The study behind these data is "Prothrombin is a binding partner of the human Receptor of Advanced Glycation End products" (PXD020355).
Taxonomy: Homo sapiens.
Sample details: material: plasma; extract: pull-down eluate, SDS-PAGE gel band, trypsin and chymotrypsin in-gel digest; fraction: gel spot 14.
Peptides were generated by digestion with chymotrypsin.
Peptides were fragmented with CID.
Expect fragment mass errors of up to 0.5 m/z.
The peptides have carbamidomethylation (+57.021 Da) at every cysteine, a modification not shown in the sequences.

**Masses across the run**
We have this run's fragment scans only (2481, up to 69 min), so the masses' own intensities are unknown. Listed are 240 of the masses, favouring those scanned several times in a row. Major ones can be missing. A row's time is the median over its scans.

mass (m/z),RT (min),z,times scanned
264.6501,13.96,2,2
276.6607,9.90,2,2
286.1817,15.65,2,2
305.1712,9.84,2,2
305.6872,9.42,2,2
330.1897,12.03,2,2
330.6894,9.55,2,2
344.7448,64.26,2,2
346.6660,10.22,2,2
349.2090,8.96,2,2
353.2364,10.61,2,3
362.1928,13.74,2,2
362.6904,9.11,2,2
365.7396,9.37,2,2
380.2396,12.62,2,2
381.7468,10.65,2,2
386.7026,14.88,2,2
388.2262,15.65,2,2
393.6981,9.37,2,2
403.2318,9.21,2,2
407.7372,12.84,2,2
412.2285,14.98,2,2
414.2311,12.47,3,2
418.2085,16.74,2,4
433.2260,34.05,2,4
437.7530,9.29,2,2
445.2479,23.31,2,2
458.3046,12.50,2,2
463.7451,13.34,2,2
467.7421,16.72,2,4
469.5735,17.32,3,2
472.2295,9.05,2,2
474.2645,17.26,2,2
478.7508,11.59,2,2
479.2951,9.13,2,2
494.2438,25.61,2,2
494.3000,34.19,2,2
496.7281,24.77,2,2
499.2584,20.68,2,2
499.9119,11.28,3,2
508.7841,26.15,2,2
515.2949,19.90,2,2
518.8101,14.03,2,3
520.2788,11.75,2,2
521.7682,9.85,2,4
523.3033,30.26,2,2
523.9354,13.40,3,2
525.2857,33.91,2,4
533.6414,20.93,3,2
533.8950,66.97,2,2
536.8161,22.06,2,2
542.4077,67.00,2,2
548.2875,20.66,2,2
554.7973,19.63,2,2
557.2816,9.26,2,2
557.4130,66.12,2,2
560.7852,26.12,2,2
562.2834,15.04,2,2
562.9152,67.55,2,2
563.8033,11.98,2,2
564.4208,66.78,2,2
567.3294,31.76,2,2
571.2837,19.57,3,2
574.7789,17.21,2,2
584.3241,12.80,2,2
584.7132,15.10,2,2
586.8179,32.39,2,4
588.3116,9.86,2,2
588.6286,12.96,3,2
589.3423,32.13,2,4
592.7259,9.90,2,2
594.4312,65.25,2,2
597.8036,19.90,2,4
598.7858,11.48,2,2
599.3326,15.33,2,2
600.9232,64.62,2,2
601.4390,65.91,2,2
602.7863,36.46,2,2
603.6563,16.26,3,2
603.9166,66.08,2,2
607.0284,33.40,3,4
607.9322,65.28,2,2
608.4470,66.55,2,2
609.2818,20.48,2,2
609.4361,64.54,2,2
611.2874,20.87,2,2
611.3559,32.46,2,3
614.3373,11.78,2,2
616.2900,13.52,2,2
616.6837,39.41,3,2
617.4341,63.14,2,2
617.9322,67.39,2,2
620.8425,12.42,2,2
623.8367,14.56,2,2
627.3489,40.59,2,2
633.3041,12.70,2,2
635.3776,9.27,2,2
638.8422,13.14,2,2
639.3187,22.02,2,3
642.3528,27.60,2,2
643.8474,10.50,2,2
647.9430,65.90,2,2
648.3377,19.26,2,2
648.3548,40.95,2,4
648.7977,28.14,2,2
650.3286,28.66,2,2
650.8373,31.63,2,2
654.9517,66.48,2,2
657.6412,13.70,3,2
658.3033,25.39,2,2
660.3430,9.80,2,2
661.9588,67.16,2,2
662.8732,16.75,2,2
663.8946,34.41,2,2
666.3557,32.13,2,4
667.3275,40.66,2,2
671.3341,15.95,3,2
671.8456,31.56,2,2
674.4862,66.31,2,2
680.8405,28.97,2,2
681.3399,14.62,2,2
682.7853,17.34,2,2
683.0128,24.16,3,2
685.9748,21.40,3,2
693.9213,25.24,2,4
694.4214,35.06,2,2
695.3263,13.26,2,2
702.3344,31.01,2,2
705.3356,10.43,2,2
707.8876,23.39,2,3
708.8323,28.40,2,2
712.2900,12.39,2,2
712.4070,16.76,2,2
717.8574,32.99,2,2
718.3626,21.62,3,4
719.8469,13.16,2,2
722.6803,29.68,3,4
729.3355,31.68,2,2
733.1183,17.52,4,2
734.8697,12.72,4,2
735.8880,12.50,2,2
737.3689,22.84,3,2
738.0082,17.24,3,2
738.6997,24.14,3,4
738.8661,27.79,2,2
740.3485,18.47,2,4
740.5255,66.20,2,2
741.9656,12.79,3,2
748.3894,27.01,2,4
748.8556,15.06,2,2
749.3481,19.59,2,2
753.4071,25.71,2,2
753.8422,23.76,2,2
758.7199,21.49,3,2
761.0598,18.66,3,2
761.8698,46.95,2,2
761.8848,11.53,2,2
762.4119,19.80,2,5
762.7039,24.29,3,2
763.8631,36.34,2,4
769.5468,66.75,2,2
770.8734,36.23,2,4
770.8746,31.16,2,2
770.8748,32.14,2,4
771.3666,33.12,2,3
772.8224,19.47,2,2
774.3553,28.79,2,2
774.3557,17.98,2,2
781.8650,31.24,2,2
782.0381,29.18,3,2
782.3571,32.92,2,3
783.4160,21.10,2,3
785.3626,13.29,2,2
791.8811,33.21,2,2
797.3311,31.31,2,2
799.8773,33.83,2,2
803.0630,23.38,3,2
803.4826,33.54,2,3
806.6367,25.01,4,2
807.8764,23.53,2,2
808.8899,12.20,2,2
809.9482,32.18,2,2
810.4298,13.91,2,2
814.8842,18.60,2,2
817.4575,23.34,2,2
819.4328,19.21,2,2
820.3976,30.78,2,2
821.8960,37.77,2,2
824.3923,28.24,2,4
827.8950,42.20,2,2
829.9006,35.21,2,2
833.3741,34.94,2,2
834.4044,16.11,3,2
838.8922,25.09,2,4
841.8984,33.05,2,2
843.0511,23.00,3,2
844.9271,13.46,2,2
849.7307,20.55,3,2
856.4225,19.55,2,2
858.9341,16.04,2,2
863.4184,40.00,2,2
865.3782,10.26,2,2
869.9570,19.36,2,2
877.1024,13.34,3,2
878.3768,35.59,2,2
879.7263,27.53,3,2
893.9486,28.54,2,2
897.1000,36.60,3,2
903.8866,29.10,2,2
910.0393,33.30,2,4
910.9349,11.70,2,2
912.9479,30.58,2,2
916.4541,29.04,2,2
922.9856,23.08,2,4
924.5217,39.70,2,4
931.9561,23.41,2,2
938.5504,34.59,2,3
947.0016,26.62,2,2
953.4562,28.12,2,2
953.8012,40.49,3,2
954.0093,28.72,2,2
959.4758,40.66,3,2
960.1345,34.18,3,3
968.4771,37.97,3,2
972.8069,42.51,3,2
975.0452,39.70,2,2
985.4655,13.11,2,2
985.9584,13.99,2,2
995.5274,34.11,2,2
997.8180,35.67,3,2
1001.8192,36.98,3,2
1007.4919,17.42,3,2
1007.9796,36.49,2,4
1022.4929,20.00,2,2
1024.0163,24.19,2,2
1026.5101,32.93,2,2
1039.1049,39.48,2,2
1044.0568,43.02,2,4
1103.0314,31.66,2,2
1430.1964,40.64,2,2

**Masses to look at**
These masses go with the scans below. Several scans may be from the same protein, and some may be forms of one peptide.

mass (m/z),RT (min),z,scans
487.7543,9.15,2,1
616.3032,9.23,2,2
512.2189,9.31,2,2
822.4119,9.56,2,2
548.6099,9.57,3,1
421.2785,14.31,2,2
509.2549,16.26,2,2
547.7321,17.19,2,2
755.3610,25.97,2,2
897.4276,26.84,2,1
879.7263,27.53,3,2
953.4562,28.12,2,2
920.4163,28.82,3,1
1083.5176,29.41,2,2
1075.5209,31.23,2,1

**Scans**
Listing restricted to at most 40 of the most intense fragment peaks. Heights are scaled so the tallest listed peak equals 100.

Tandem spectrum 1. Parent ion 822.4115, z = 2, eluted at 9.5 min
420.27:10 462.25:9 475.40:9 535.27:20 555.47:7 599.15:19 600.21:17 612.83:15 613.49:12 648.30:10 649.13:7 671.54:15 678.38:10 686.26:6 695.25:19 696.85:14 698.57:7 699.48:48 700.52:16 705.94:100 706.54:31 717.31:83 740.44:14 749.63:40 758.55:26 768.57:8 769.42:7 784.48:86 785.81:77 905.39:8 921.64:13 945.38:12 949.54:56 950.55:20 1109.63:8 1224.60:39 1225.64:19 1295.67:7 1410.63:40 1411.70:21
Ion assignments:
  420.27 y4
  535.27 y5 +D
  695.25 y6 +C
  945.38 y8 +IH
  699.48 b7
  949.54 b9 +IH
  475.40 b9^2
  1109.63 b10 +C
  555.47 b10^2
  1224.60 b11 +D
  612.83 b11^2
  1295.67 b12 +A
  648.30 b12^2
  1410.63 b13 +D
  705.94 b13^2
  749.63 b14^2 +S
  700.52 b7+i
  950.55 b9+i
  1225.64 b11+i
  1411.70 b13+i
Matches:
  VLRGSSVIHCDADSK (prob. 99%)
Protein: C4b-binding protein alpha chain (C4BPA, P04003)

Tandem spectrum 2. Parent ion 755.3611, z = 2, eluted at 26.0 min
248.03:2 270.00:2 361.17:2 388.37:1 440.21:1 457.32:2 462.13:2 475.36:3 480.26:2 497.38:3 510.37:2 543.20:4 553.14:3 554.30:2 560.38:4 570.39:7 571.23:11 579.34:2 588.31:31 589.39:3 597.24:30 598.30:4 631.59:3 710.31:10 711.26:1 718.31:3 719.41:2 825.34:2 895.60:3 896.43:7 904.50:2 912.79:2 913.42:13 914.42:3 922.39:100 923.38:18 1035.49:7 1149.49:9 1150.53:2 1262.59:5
Ion assignments:
  597.24 y5
  710.31 y6 +I
  825.34 y7 +D
  922.39 y8 +P
  1035.49 y9 +L
  1149.49 y10 +N
  1262.59 y11 +I
  248.03 b2 +SC
  361.17 b3 +I
  588.31 b5 +NL
  913.42 b8 +PDI
  579.34 y5-H2O
  904.50 y8-H2O
  571.23 b5-NH3
  896.43 b8-NH3
  560.38 a5
  589.39 b5+i
  598.30 y5+i
  711.26 y6+i
  914.42 b8+i
  923.38 y8+i
  1150.53 y10+i
Matches:
  SCINLPDIPHASW (prob. 99%)
Protein: C4b-binding protein alpha chain (C4BPA, P04003)

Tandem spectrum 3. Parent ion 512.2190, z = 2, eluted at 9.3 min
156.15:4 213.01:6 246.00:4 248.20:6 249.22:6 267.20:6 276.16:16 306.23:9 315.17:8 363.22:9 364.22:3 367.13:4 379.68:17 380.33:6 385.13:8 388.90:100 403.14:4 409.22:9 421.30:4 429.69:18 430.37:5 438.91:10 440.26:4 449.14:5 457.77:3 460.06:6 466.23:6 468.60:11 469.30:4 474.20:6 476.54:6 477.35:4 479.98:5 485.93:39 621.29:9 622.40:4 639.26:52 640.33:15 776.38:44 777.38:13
Ion assignments:
  409.22 y3 +SRF
  639.26 y5 +ET
  776.38 y6 +H
  388.90 y6^2
  468.60 y7^2 +C
  248.20 b2 +SC
  385.13 b3 +H
  429.69 b7^2
  621.29 y5-H2O
  379.68 y6-H2O^2
  367.13 b3-H2O
  640.33 y5+i
  777.38 y6+i
Matches:
  SCHETSRF (prob. 99%)
Protein: C4b-binding protein alpha chain (C4BPA, P04003)

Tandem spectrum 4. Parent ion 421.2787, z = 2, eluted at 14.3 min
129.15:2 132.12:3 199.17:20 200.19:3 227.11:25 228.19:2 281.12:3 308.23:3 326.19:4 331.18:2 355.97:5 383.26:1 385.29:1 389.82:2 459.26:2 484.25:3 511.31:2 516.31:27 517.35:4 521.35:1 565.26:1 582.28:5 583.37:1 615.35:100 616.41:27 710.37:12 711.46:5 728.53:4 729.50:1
Ion assignments:
  132.12 y1 +L
  331.18 y3 +AK
  459.26 y4 +Q
  516.31 y5 +G
  615.35 y6 +V
  728.53 y7 +L
  227.11 b2 +IL
  326.19 b3 +V
  383.26 b4 +G
  511.31 b5 +Q
  582.28 b6 +A
  710.37 b7 +K
  308.23 b3-H2O
  565.26 b6-NH3
  199.17 a2
  517.35 y5+i
  583.37 b6+i
  616.41 y6+i
  729.50 y7+i
Matches:
  ILVGQAKL (prob. 99%)
Protein: C4b-binding protein alpha chain (C4BPA, P04003)

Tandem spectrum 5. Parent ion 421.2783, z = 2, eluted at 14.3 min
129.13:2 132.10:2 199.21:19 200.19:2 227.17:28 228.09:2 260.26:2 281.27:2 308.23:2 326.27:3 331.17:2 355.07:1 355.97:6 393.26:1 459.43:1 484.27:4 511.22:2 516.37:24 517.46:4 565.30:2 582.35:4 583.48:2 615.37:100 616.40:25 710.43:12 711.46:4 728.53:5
Same precursor as scan 4 and at about the same time. The peaks in common include scan 4's b2, b3, b6, b7, y1, y5, y6 and y7.
Ion assignments:
  132.10 y1 +L
  260.26 y2 +K
  516.37 y5 +GQA
  615.37 y6 +V
  728.53 y7 +L
  227.17 b2 +IL
  326.27 b3 +V
  582.35 b6 +GQA
  710.43 b7 +K
  308.23 b3-H2O
  565.30 b6-NH3
  199.21 a2
  517.46 y5+i
  583.48 b6+i
  616.40 y6+i
Matches:
  ILVGQAKL (prob. 99%)
Protein: C4b-binding protein alpha chain (C4BPA, P04003)

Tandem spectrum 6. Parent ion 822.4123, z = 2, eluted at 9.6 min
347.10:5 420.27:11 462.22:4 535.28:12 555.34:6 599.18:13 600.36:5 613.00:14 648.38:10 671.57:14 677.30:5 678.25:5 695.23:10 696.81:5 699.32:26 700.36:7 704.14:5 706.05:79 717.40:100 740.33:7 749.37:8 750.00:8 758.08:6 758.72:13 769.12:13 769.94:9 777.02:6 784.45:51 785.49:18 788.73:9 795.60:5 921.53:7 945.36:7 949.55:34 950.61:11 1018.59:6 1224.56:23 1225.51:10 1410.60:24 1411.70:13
The same precursor as scan 1 and at about the same time. Recurring here: scan 1's b12^2, b13, b13^2, b14^2, y4, y5, y6 and y8.
Ion assignments:
  420.27 y4
  535.28 y5 +D
  695.23 y6 +C
  945.36 y8 +IH
  600.36 b6
  699.32 b7 +V
  949.55 b9 +IH
  555.34 b10^2 +C
  1224.56 b11 +D
  613.00 b11^2
  648.38 b12^2 +A
  1410.60 b13 +D
  706.05 b13^2
  749.37 b14^2 +S
  677.30 y6-H2O
  784.45 a8
  921.53 a9
  700.36 b7+i
  950.61 b9+i
  1225.51 b11+i
  1411.70 b13+i
Matches:
  VLRGSSVIHCDADSK (prob. 99%)
Protein: C4b-binding protein alpha chain (C4BPA, P04003)

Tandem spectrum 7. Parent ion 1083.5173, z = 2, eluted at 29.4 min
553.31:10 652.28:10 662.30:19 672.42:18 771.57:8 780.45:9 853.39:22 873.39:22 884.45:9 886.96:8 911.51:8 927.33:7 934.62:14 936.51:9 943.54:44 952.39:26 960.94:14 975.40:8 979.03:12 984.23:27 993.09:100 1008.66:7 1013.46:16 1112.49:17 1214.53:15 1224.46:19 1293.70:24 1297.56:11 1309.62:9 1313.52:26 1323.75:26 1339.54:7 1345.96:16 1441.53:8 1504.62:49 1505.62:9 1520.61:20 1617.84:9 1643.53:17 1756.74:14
Ion assignments:
  853.39 y7
  1293.70 y11
  1504.62 y13 +PN
  1617.84 y14 +L
  662.30 b5
  873.39 b7 +PN
  1214.53 b10 +PED
  1313.52 b11 +V
  1441.53 b12 +K
  1643.53 b14 +MA
  1756.74 b15 +L
  943.54 b16^2 +E
  993.09 b17^2 +V
  952.39 y8 or b8-H2O
  1505.62 y13+i
Matches:
  LM[Oxidation]QCLPNPEDVKMALEVY (prob. 99%)
Protein: C4b-binding protein alpha chain (C4BPA, P04003)

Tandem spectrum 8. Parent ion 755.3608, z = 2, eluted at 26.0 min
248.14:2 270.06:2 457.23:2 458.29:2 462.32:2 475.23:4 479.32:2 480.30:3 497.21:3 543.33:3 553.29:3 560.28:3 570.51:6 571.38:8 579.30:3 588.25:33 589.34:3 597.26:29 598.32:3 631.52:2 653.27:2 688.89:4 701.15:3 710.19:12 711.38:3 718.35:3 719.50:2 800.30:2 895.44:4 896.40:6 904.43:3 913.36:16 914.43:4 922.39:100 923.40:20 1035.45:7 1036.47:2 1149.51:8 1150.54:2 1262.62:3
The same precursor as scan 2 and at about the same time. Shared peaks include scan 2's b5, b8, y5, y6, y8, y9, y10 and y11.
Ion assignments:
  597.26 y5
  710.19 y6 +I
  922.39 y8 +PD
  1035.45 y9 +L
  1149.51 y10 +N
  1262.62 y11 +I
  475.23 b4
  588.25 b5 +L
  800.30 b7 +PD
  913.36 b8 +I
  579.30 y5-H2O
  904.43 y8-H2O
  457.23 b4-H2O
  571.38 b5-NH3
  895.44 b8-H2O
  896.40 b8-NH3
  560.28 a5
  589.34 b5+i
  598.32 y5+i
  711.38 y6+i
  914.43 b8+i
  923.40 y8+i
  1036.47 y9+i
  1150.54 y10+i
Matches:
  SCINLPDIPHASW (prob. 99%)
Protein: C4b-binding protein alpha chain (C4BPA, P04003)

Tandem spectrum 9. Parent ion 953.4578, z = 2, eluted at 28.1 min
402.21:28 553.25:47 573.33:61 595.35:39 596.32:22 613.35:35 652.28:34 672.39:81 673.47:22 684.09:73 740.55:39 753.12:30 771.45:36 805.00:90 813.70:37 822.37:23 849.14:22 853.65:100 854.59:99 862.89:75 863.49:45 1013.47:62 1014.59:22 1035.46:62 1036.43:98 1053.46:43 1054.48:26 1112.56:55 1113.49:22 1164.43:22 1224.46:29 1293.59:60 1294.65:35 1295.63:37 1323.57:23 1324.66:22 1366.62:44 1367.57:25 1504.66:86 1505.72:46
Compared with scan 7, the neutral mass is about 260.12 Da lighter. Shared peaks include that scan's y7, y11 and y13. Shifted by that mass, divided by the ion's charge: scan 7's b5 to 402.21 (b3 here), b7 to 613.35 (b5 here), b11 to 1053.46 (b9 here), b17^2 to 862.89 (b15^2 here).
Ion assignments:
  853.65 y7
  1293.59 y11
  1504.66 y13 +PN
  753.12 y13^2
  402.21 b3 +QCL
  613.35 b5 +PN
  1053.46 b9
  862.89 b15^2
  595.35 b5-H2O
  822.37 b7-NH3
  1035.46 b9-H2O
  1164.43 b10-NH3
  1054.48 b9+i
  1294.65 y11+i
  1505.72 y13+i
Matches:
  QCLPNPEDVKMALEVY (prob. 90%)
Protein: C4b-binding protein alpha chain (C4BPA, P04003)

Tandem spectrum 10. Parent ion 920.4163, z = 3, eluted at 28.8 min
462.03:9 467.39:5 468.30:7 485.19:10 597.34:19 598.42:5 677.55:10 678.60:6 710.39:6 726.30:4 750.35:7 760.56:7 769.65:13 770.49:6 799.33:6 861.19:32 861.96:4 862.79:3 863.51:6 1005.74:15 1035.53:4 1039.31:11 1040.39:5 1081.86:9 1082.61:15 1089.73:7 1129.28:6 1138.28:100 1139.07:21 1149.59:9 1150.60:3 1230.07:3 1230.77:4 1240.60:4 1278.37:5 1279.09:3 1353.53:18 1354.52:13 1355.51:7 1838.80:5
Compared with scan 2, the neutral mass is about 1249.52 Da heavier. The peaks in common include scan 2's y5, y6, y9 and y10.
Ion assignments:
  597.34 y5
  710.39 y6 +I
  462.03 y8^2 +PD
  1035.53 y9 +L
  1149.59 y10 +N
  861.19 y15^2
  1005.74 y17^2 +CE
  1089.73 y19^2 +PA
  1138.28 y20^2 +P
  1230.07 y22^2 +PS
  485.19 b4
  750.35 b7 +PPA
  1039.31 b9 +CE
  1081.86 b19^2
  468.30 b4-NH3
  598.42 y5+i
  1040.39 b9+i
  1150.60 y10+i
Matches:
  WNPSPPACEPNSCINLPDIPHASW (prob. 90%)
Protein: C4b-binding protein alpha chain (C4BPA, P04003)

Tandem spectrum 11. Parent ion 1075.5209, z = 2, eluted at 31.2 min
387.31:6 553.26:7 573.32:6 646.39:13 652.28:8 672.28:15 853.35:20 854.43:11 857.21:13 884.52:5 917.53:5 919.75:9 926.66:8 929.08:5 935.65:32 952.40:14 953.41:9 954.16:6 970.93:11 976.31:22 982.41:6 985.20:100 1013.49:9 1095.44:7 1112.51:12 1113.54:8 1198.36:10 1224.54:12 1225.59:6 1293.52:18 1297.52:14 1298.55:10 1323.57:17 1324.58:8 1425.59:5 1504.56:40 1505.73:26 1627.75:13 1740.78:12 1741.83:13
Compared with scan 7, this peptide measures about 15.99 Da lighter. Recurring here: scan 7's y7, y11 and y13. Moved by the same mass: that scan's b5 to 646.39, b7 to 857.21, b10 to 1198.36, b11 to 1297.52, b12 to 1425.59.
Ion assignments:
  853.35 y7
  952.40 y8 +V
  1293.52 y11 +PED
  1504.56 y13 +PN
  646.39 b5
  857.21 b7 +PN
  954.16 b8 +P
  1198.36 b10 +ED
  1297.52 b11 +V
  1425.59 b12 +K
  1627.75 b14 +MA
  1740.78 b15 +L
  935.65 b16^2 +E
  985.20 b17^2 +V
  854.43 y7+i
  953.41 y8+i
  1298.55 b11+i
  1505.73 y13+i
  1741.83 b15+i
Matches:
  LMQCLPNPEDVKMALEVY (prob. 99%)
Protein: C4b-binding protein alpha chain (C4BPA, P04003)

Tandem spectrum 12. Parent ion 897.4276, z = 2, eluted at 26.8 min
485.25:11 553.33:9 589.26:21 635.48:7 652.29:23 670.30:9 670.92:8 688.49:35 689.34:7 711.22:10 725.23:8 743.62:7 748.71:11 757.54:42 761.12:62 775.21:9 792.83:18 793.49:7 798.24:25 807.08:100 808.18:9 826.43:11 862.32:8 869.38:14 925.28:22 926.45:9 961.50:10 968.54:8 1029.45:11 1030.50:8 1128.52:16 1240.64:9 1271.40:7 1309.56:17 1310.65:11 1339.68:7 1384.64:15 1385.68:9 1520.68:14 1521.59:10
Against scan 7, this peptide measures about 372.18 Da lighter. Moved by the same mass, divided by the ion's charge: scan 7's b14 to 1271.40 (b11 here), b15 to 1384.64 (b12 here), b16^2 to 757.54 (b13^2 here), b17^2 to 807.08 (b14^2 here).
Ion assignments:
  869.38 y7
  968.54 y8 +V
  1309.56 y11 +PED
  1520.68 y13 +PN
  761.12 y13^2
  485.25 b4
  711.22 b6 +PE
  826.43 b7 +D
  925.28 b8 +V
  1271.40 b11 +KM[Oxidation]A
  1384.64 b12 +L
  757.54 b13^2 +E
  807.08 b14^2 +V
  926.45 b8+i
  1310.65 y11+i
  1385.68 b12+i
  1521.59 y13+i
Matches:
  CLPNPEDVKM[Oxidation]ALEVY (prob. 99%)
Protein: C4b-binding protein alpha chain (C4BPA, P04003)

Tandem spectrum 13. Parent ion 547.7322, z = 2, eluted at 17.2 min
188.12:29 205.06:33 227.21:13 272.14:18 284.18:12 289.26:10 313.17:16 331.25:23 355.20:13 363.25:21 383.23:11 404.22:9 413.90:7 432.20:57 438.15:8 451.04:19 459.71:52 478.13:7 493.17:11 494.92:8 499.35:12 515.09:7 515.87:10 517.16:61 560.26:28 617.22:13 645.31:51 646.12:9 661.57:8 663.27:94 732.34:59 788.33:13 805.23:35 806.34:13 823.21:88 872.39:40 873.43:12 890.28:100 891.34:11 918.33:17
Ion assignments:
  205.06 y1 +W
  363.25 y3 +GT
  478.13 y4 +D
  663.27 y6 +QG
  823.21 y7 +C
  272.14 b3 +SAI
  432.20 b4 +C
  560.26 b5 +Q
  617.22 b6 +G
  732.34 b7 +D
  890.28 b9 +GT
  918.33 y8-H2O
  872.39 b9-H2O
  404.22 a4
  873.43 b9-H2O+i
  891.34 b9+i
Matches:
  SAICQGDGTW (prob. 99%)
Protein: C4b-binding protein alpha chain (C4BPA, P04003)

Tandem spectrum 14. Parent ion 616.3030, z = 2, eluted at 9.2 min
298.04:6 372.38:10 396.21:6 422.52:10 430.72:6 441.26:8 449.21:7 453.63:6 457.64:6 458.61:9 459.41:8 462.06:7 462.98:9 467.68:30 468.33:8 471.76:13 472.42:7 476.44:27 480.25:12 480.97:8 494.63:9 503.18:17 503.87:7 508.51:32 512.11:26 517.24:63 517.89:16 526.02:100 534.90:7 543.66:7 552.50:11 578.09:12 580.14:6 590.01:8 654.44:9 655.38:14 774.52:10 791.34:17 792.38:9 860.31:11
Ion assignments:
  578.09 y4
  860.31 y7 +PAN
  430.72 y7^2
  508.51 y8^2 +R
  552.50 y9^2 +S
  372.38 b3 +KSR
  654.44 b6 +PAN
  791.34 b7 +H
  476.44 b8^2 +C
  526.02 b9^2 +V
  774.52 b7-NH3
  792.38 b7+i
Matches:
  KSRPANHCVY (prob. 99%)
Protein: C4b-binding protein alpha chain (C4BPA, P04003)

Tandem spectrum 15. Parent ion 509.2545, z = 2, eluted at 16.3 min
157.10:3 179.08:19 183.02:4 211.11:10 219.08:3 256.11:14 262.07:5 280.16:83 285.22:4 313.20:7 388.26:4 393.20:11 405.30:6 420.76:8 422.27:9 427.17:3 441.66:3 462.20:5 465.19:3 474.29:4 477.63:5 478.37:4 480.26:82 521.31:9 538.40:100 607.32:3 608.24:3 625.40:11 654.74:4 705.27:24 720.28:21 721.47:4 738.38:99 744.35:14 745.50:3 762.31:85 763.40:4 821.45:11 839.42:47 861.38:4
Ion assignments:
  179.08 y1 +C
  280.16 y2 +T
  393.20 y3 +I
  480.26 y4 +S
  705.27 y6 +PQ
  762.31 y7 +G
  861.38 y8 +V
  157.10 b2 +GV
  256.11 b3 +V
  313.20 b4 +G
  538.40 b6 +PQ
  625.40 b7 +S
  738.38 b8 +I
  839.42 b9 +T
  262.07 y2-H2O
  462.20 y4-H2O
  744.35 y7-H2O
  521.31 b6-NH3
  607.32 b7-H2O
  720.28 b8-H2O
  821.45 b9-H2O
  285.22 a4
  745.50 y7-H2O+i
  763.40 y7+i
Matches:
  GVVGPQSITC (prob. 99%)
Protein: C4b-binding protein alpha chain (C4BPA, P04003)

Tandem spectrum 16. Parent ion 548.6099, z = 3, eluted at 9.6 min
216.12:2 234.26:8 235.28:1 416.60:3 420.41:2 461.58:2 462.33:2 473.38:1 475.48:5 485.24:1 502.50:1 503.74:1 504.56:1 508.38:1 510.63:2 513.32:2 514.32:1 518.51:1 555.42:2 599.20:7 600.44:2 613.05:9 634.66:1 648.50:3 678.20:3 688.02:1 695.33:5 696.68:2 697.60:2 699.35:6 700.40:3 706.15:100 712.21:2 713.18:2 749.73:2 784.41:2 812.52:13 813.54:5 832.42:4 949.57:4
Same neutral mass as scan 1, at another charge and at about the same time. Shared peaks include scan 1's b7, b9, b9^2, b11^2, b12^2, b13^2, y4 and y6.
Ion assignments:
  234.26 y2 +SK
  420.41 y4 +AD
  695.33 y6 +CD
  832.42 y7 +H
  416.60 y7^2
  600.44 b6
  699.35 b7 +V
  812.52 b8 +I
  949.57 b9 +H
  475.48 b9^2
  613.05 b11^2 +CD
  648.50 b12^2 +A
  706.15 b13^2 +D
  216.12 y2-H2O
  700.40 b7+i
  813.54 b8+i
Matches:
  VLRGSSVIHCDADSK (prob. 99%)
Protein: C4b-binding protein alpha chain (C4BPA, P04003)

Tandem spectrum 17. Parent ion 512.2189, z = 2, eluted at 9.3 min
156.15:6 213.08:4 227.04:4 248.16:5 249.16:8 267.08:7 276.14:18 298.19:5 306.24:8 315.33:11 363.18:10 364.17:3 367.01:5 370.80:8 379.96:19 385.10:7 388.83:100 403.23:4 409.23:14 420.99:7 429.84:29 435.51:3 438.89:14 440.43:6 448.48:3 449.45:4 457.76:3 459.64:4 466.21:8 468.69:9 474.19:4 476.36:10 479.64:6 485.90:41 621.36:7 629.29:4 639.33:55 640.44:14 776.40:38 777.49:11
Same precursor as scan 3 and at about the same time. Recurring here: that scan's b2, b3, b7^2, y3, y5, y6, y6^2 and y7^2.
Ion assignments:
  409.23 y3 +SRF
  639.33 y5 +ET
  776.40 y6 +H
  388.83 y6^2
  468.69 y7^2 +C
  248.16 b2 +SC
  385.10 b3 +H
  429.84 b7^2
  621.36 y5-H2O
  379.96 y6-H2O^2
  367.01 b3-H2O
  640.44 y5+i
  777.49 y6+i
Matches:
  SCHETSRF (prob. 99%)
Protein: C4b-binding protein alpha chain (C4BPA, P04003)

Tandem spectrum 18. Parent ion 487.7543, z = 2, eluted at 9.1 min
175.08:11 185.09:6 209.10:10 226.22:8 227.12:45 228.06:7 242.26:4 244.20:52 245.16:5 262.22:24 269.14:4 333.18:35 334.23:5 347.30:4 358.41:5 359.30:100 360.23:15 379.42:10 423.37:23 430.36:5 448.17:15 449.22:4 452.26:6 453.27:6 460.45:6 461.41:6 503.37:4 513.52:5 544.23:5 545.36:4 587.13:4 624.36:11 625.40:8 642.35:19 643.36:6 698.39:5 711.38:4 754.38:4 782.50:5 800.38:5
Ion assignments:
  175.08 y1 +R
  333.18 y3 +SA
  448.17 y4 +D
  423.37 y7^2 +LQR
  642.35 b5
  800.38 b7 +SA
  624.36 b5-H2O
  711.38 b6-H2O
  782.50 b7-H2O
  449.22 y4+i
  643.36 b5+i
Matches:
  ELQRDSAR (prob. 99%)
Protein: C4b-binding protein alpha chain (C4BPA, P04003)

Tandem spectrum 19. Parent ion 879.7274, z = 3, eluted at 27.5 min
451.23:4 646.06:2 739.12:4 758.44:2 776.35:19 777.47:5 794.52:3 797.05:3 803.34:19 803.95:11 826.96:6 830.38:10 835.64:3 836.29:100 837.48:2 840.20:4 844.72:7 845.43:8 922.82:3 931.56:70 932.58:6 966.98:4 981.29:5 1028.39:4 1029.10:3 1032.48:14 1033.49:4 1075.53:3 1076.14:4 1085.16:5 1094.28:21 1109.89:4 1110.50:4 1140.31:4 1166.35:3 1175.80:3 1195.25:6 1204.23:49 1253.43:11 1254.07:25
Ion assignments:
  1032.48 y9
  981.29 y16^2
  1094.28 y18^2 +PE
  1175.80 y19^2 +Y
  451.23 b3 +TWY
  776.35 b6 +PEV
  646.06 b10^2
  803.34 b12^2 +WE
  966.98 b15^2 +TPE
  1075.53 b17^2 +GC
  1204.23 b19^2 +EQ
  1253.43 b20^2 +V
  758.44 b6-H2O
  931.56 y8 or y15^2
  777.47 b6+i
  1033.49 y9+i
Matches:
  TWYPEVPKCEWETPEGCEQVL (prob. 99%)
Protein: C4b-binding protein alpha chain (C4BPA, P04003)

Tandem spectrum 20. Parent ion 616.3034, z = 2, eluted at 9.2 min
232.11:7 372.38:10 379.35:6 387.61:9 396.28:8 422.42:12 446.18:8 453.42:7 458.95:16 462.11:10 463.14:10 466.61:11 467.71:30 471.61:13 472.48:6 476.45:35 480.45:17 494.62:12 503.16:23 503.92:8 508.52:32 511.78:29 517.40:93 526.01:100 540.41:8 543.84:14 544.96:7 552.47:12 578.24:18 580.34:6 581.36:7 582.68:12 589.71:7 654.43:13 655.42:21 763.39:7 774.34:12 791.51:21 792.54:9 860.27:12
Same precursor as scan 14 and at about the same time. Shared peaks include scan 14's b3, b6, b7, b8^2, b9^2, y4, y7 and y9^2.
Ion assignments:
  578.24 y4
  763.39 y6 +AN
  860.27 y7 +P
  552.47 y9^2 +SR
  372.38 b3 +KSR
  540.41 b5 +PA
  654.43 b6 +N
  791.51 b7 +H
  396.28 b7^2
  476.45 b8^2 +C
  526.01 b9^2 +V
  774.34 b7-NH3
  792.54 b7+i
Matches:
  KSRPANHCVY (prob. 99%)
Protein: C4b-binding protein alpha chain (C4BPA, P04003)

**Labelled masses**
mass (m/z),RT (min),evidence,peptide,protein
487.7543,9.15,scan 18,ELQRDSAR,C4BPA
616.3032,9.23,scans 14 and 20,KSRPANHCVY,C4BPA
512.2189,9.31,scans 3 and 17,SCHETSRF,C4BPA
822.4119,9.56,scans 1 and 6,VLRGSSVIHCDADSK,C4BPA
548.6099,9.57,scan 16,VLRGSSVIHCDADSK,C4BPA
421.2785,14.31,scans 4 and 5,ILVGQAKL,C4BPA
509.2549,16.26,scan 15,GVVGPQSITC,C4BPA
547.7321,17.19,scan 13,SAICQGDGTW,C4BPA
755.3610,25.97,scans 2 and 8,SCINLPDIPHASW,C4BPA
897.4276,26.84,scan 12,CLPNPEDVKM[Oxidation]ALEVY,C4BPA
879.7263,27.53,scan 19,TWYPEVPKCEWETPEGCEQVL,C4BPA
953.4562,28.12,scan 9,QCLPNPEDVKMALEVY,C4BPA
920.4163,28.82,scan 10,WNPSPPACEPNSCINLPDIPHASW,C4BPA
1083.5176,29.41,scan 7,LM[Oxidation]QCLPNPEDVKMALEVY,C4BPA
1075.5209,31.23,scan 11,LMQCLPNPEDVKMALEVY,C4BPA

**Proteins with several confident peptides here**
- Scans 1, 2, 3, 4, 5, 6, 7, 8, 9, 10, 11, 12, 13, 14, 15, 16, 17, 18, 19 and 20: 13 peptides of C4b-binding protein alpha chain (C4BPA, P04003). These scans cover residues 272-310, 380-389, 398-415, 459-466, 516-525, 530-550, 555-572 and 582-589 of its 597 residues.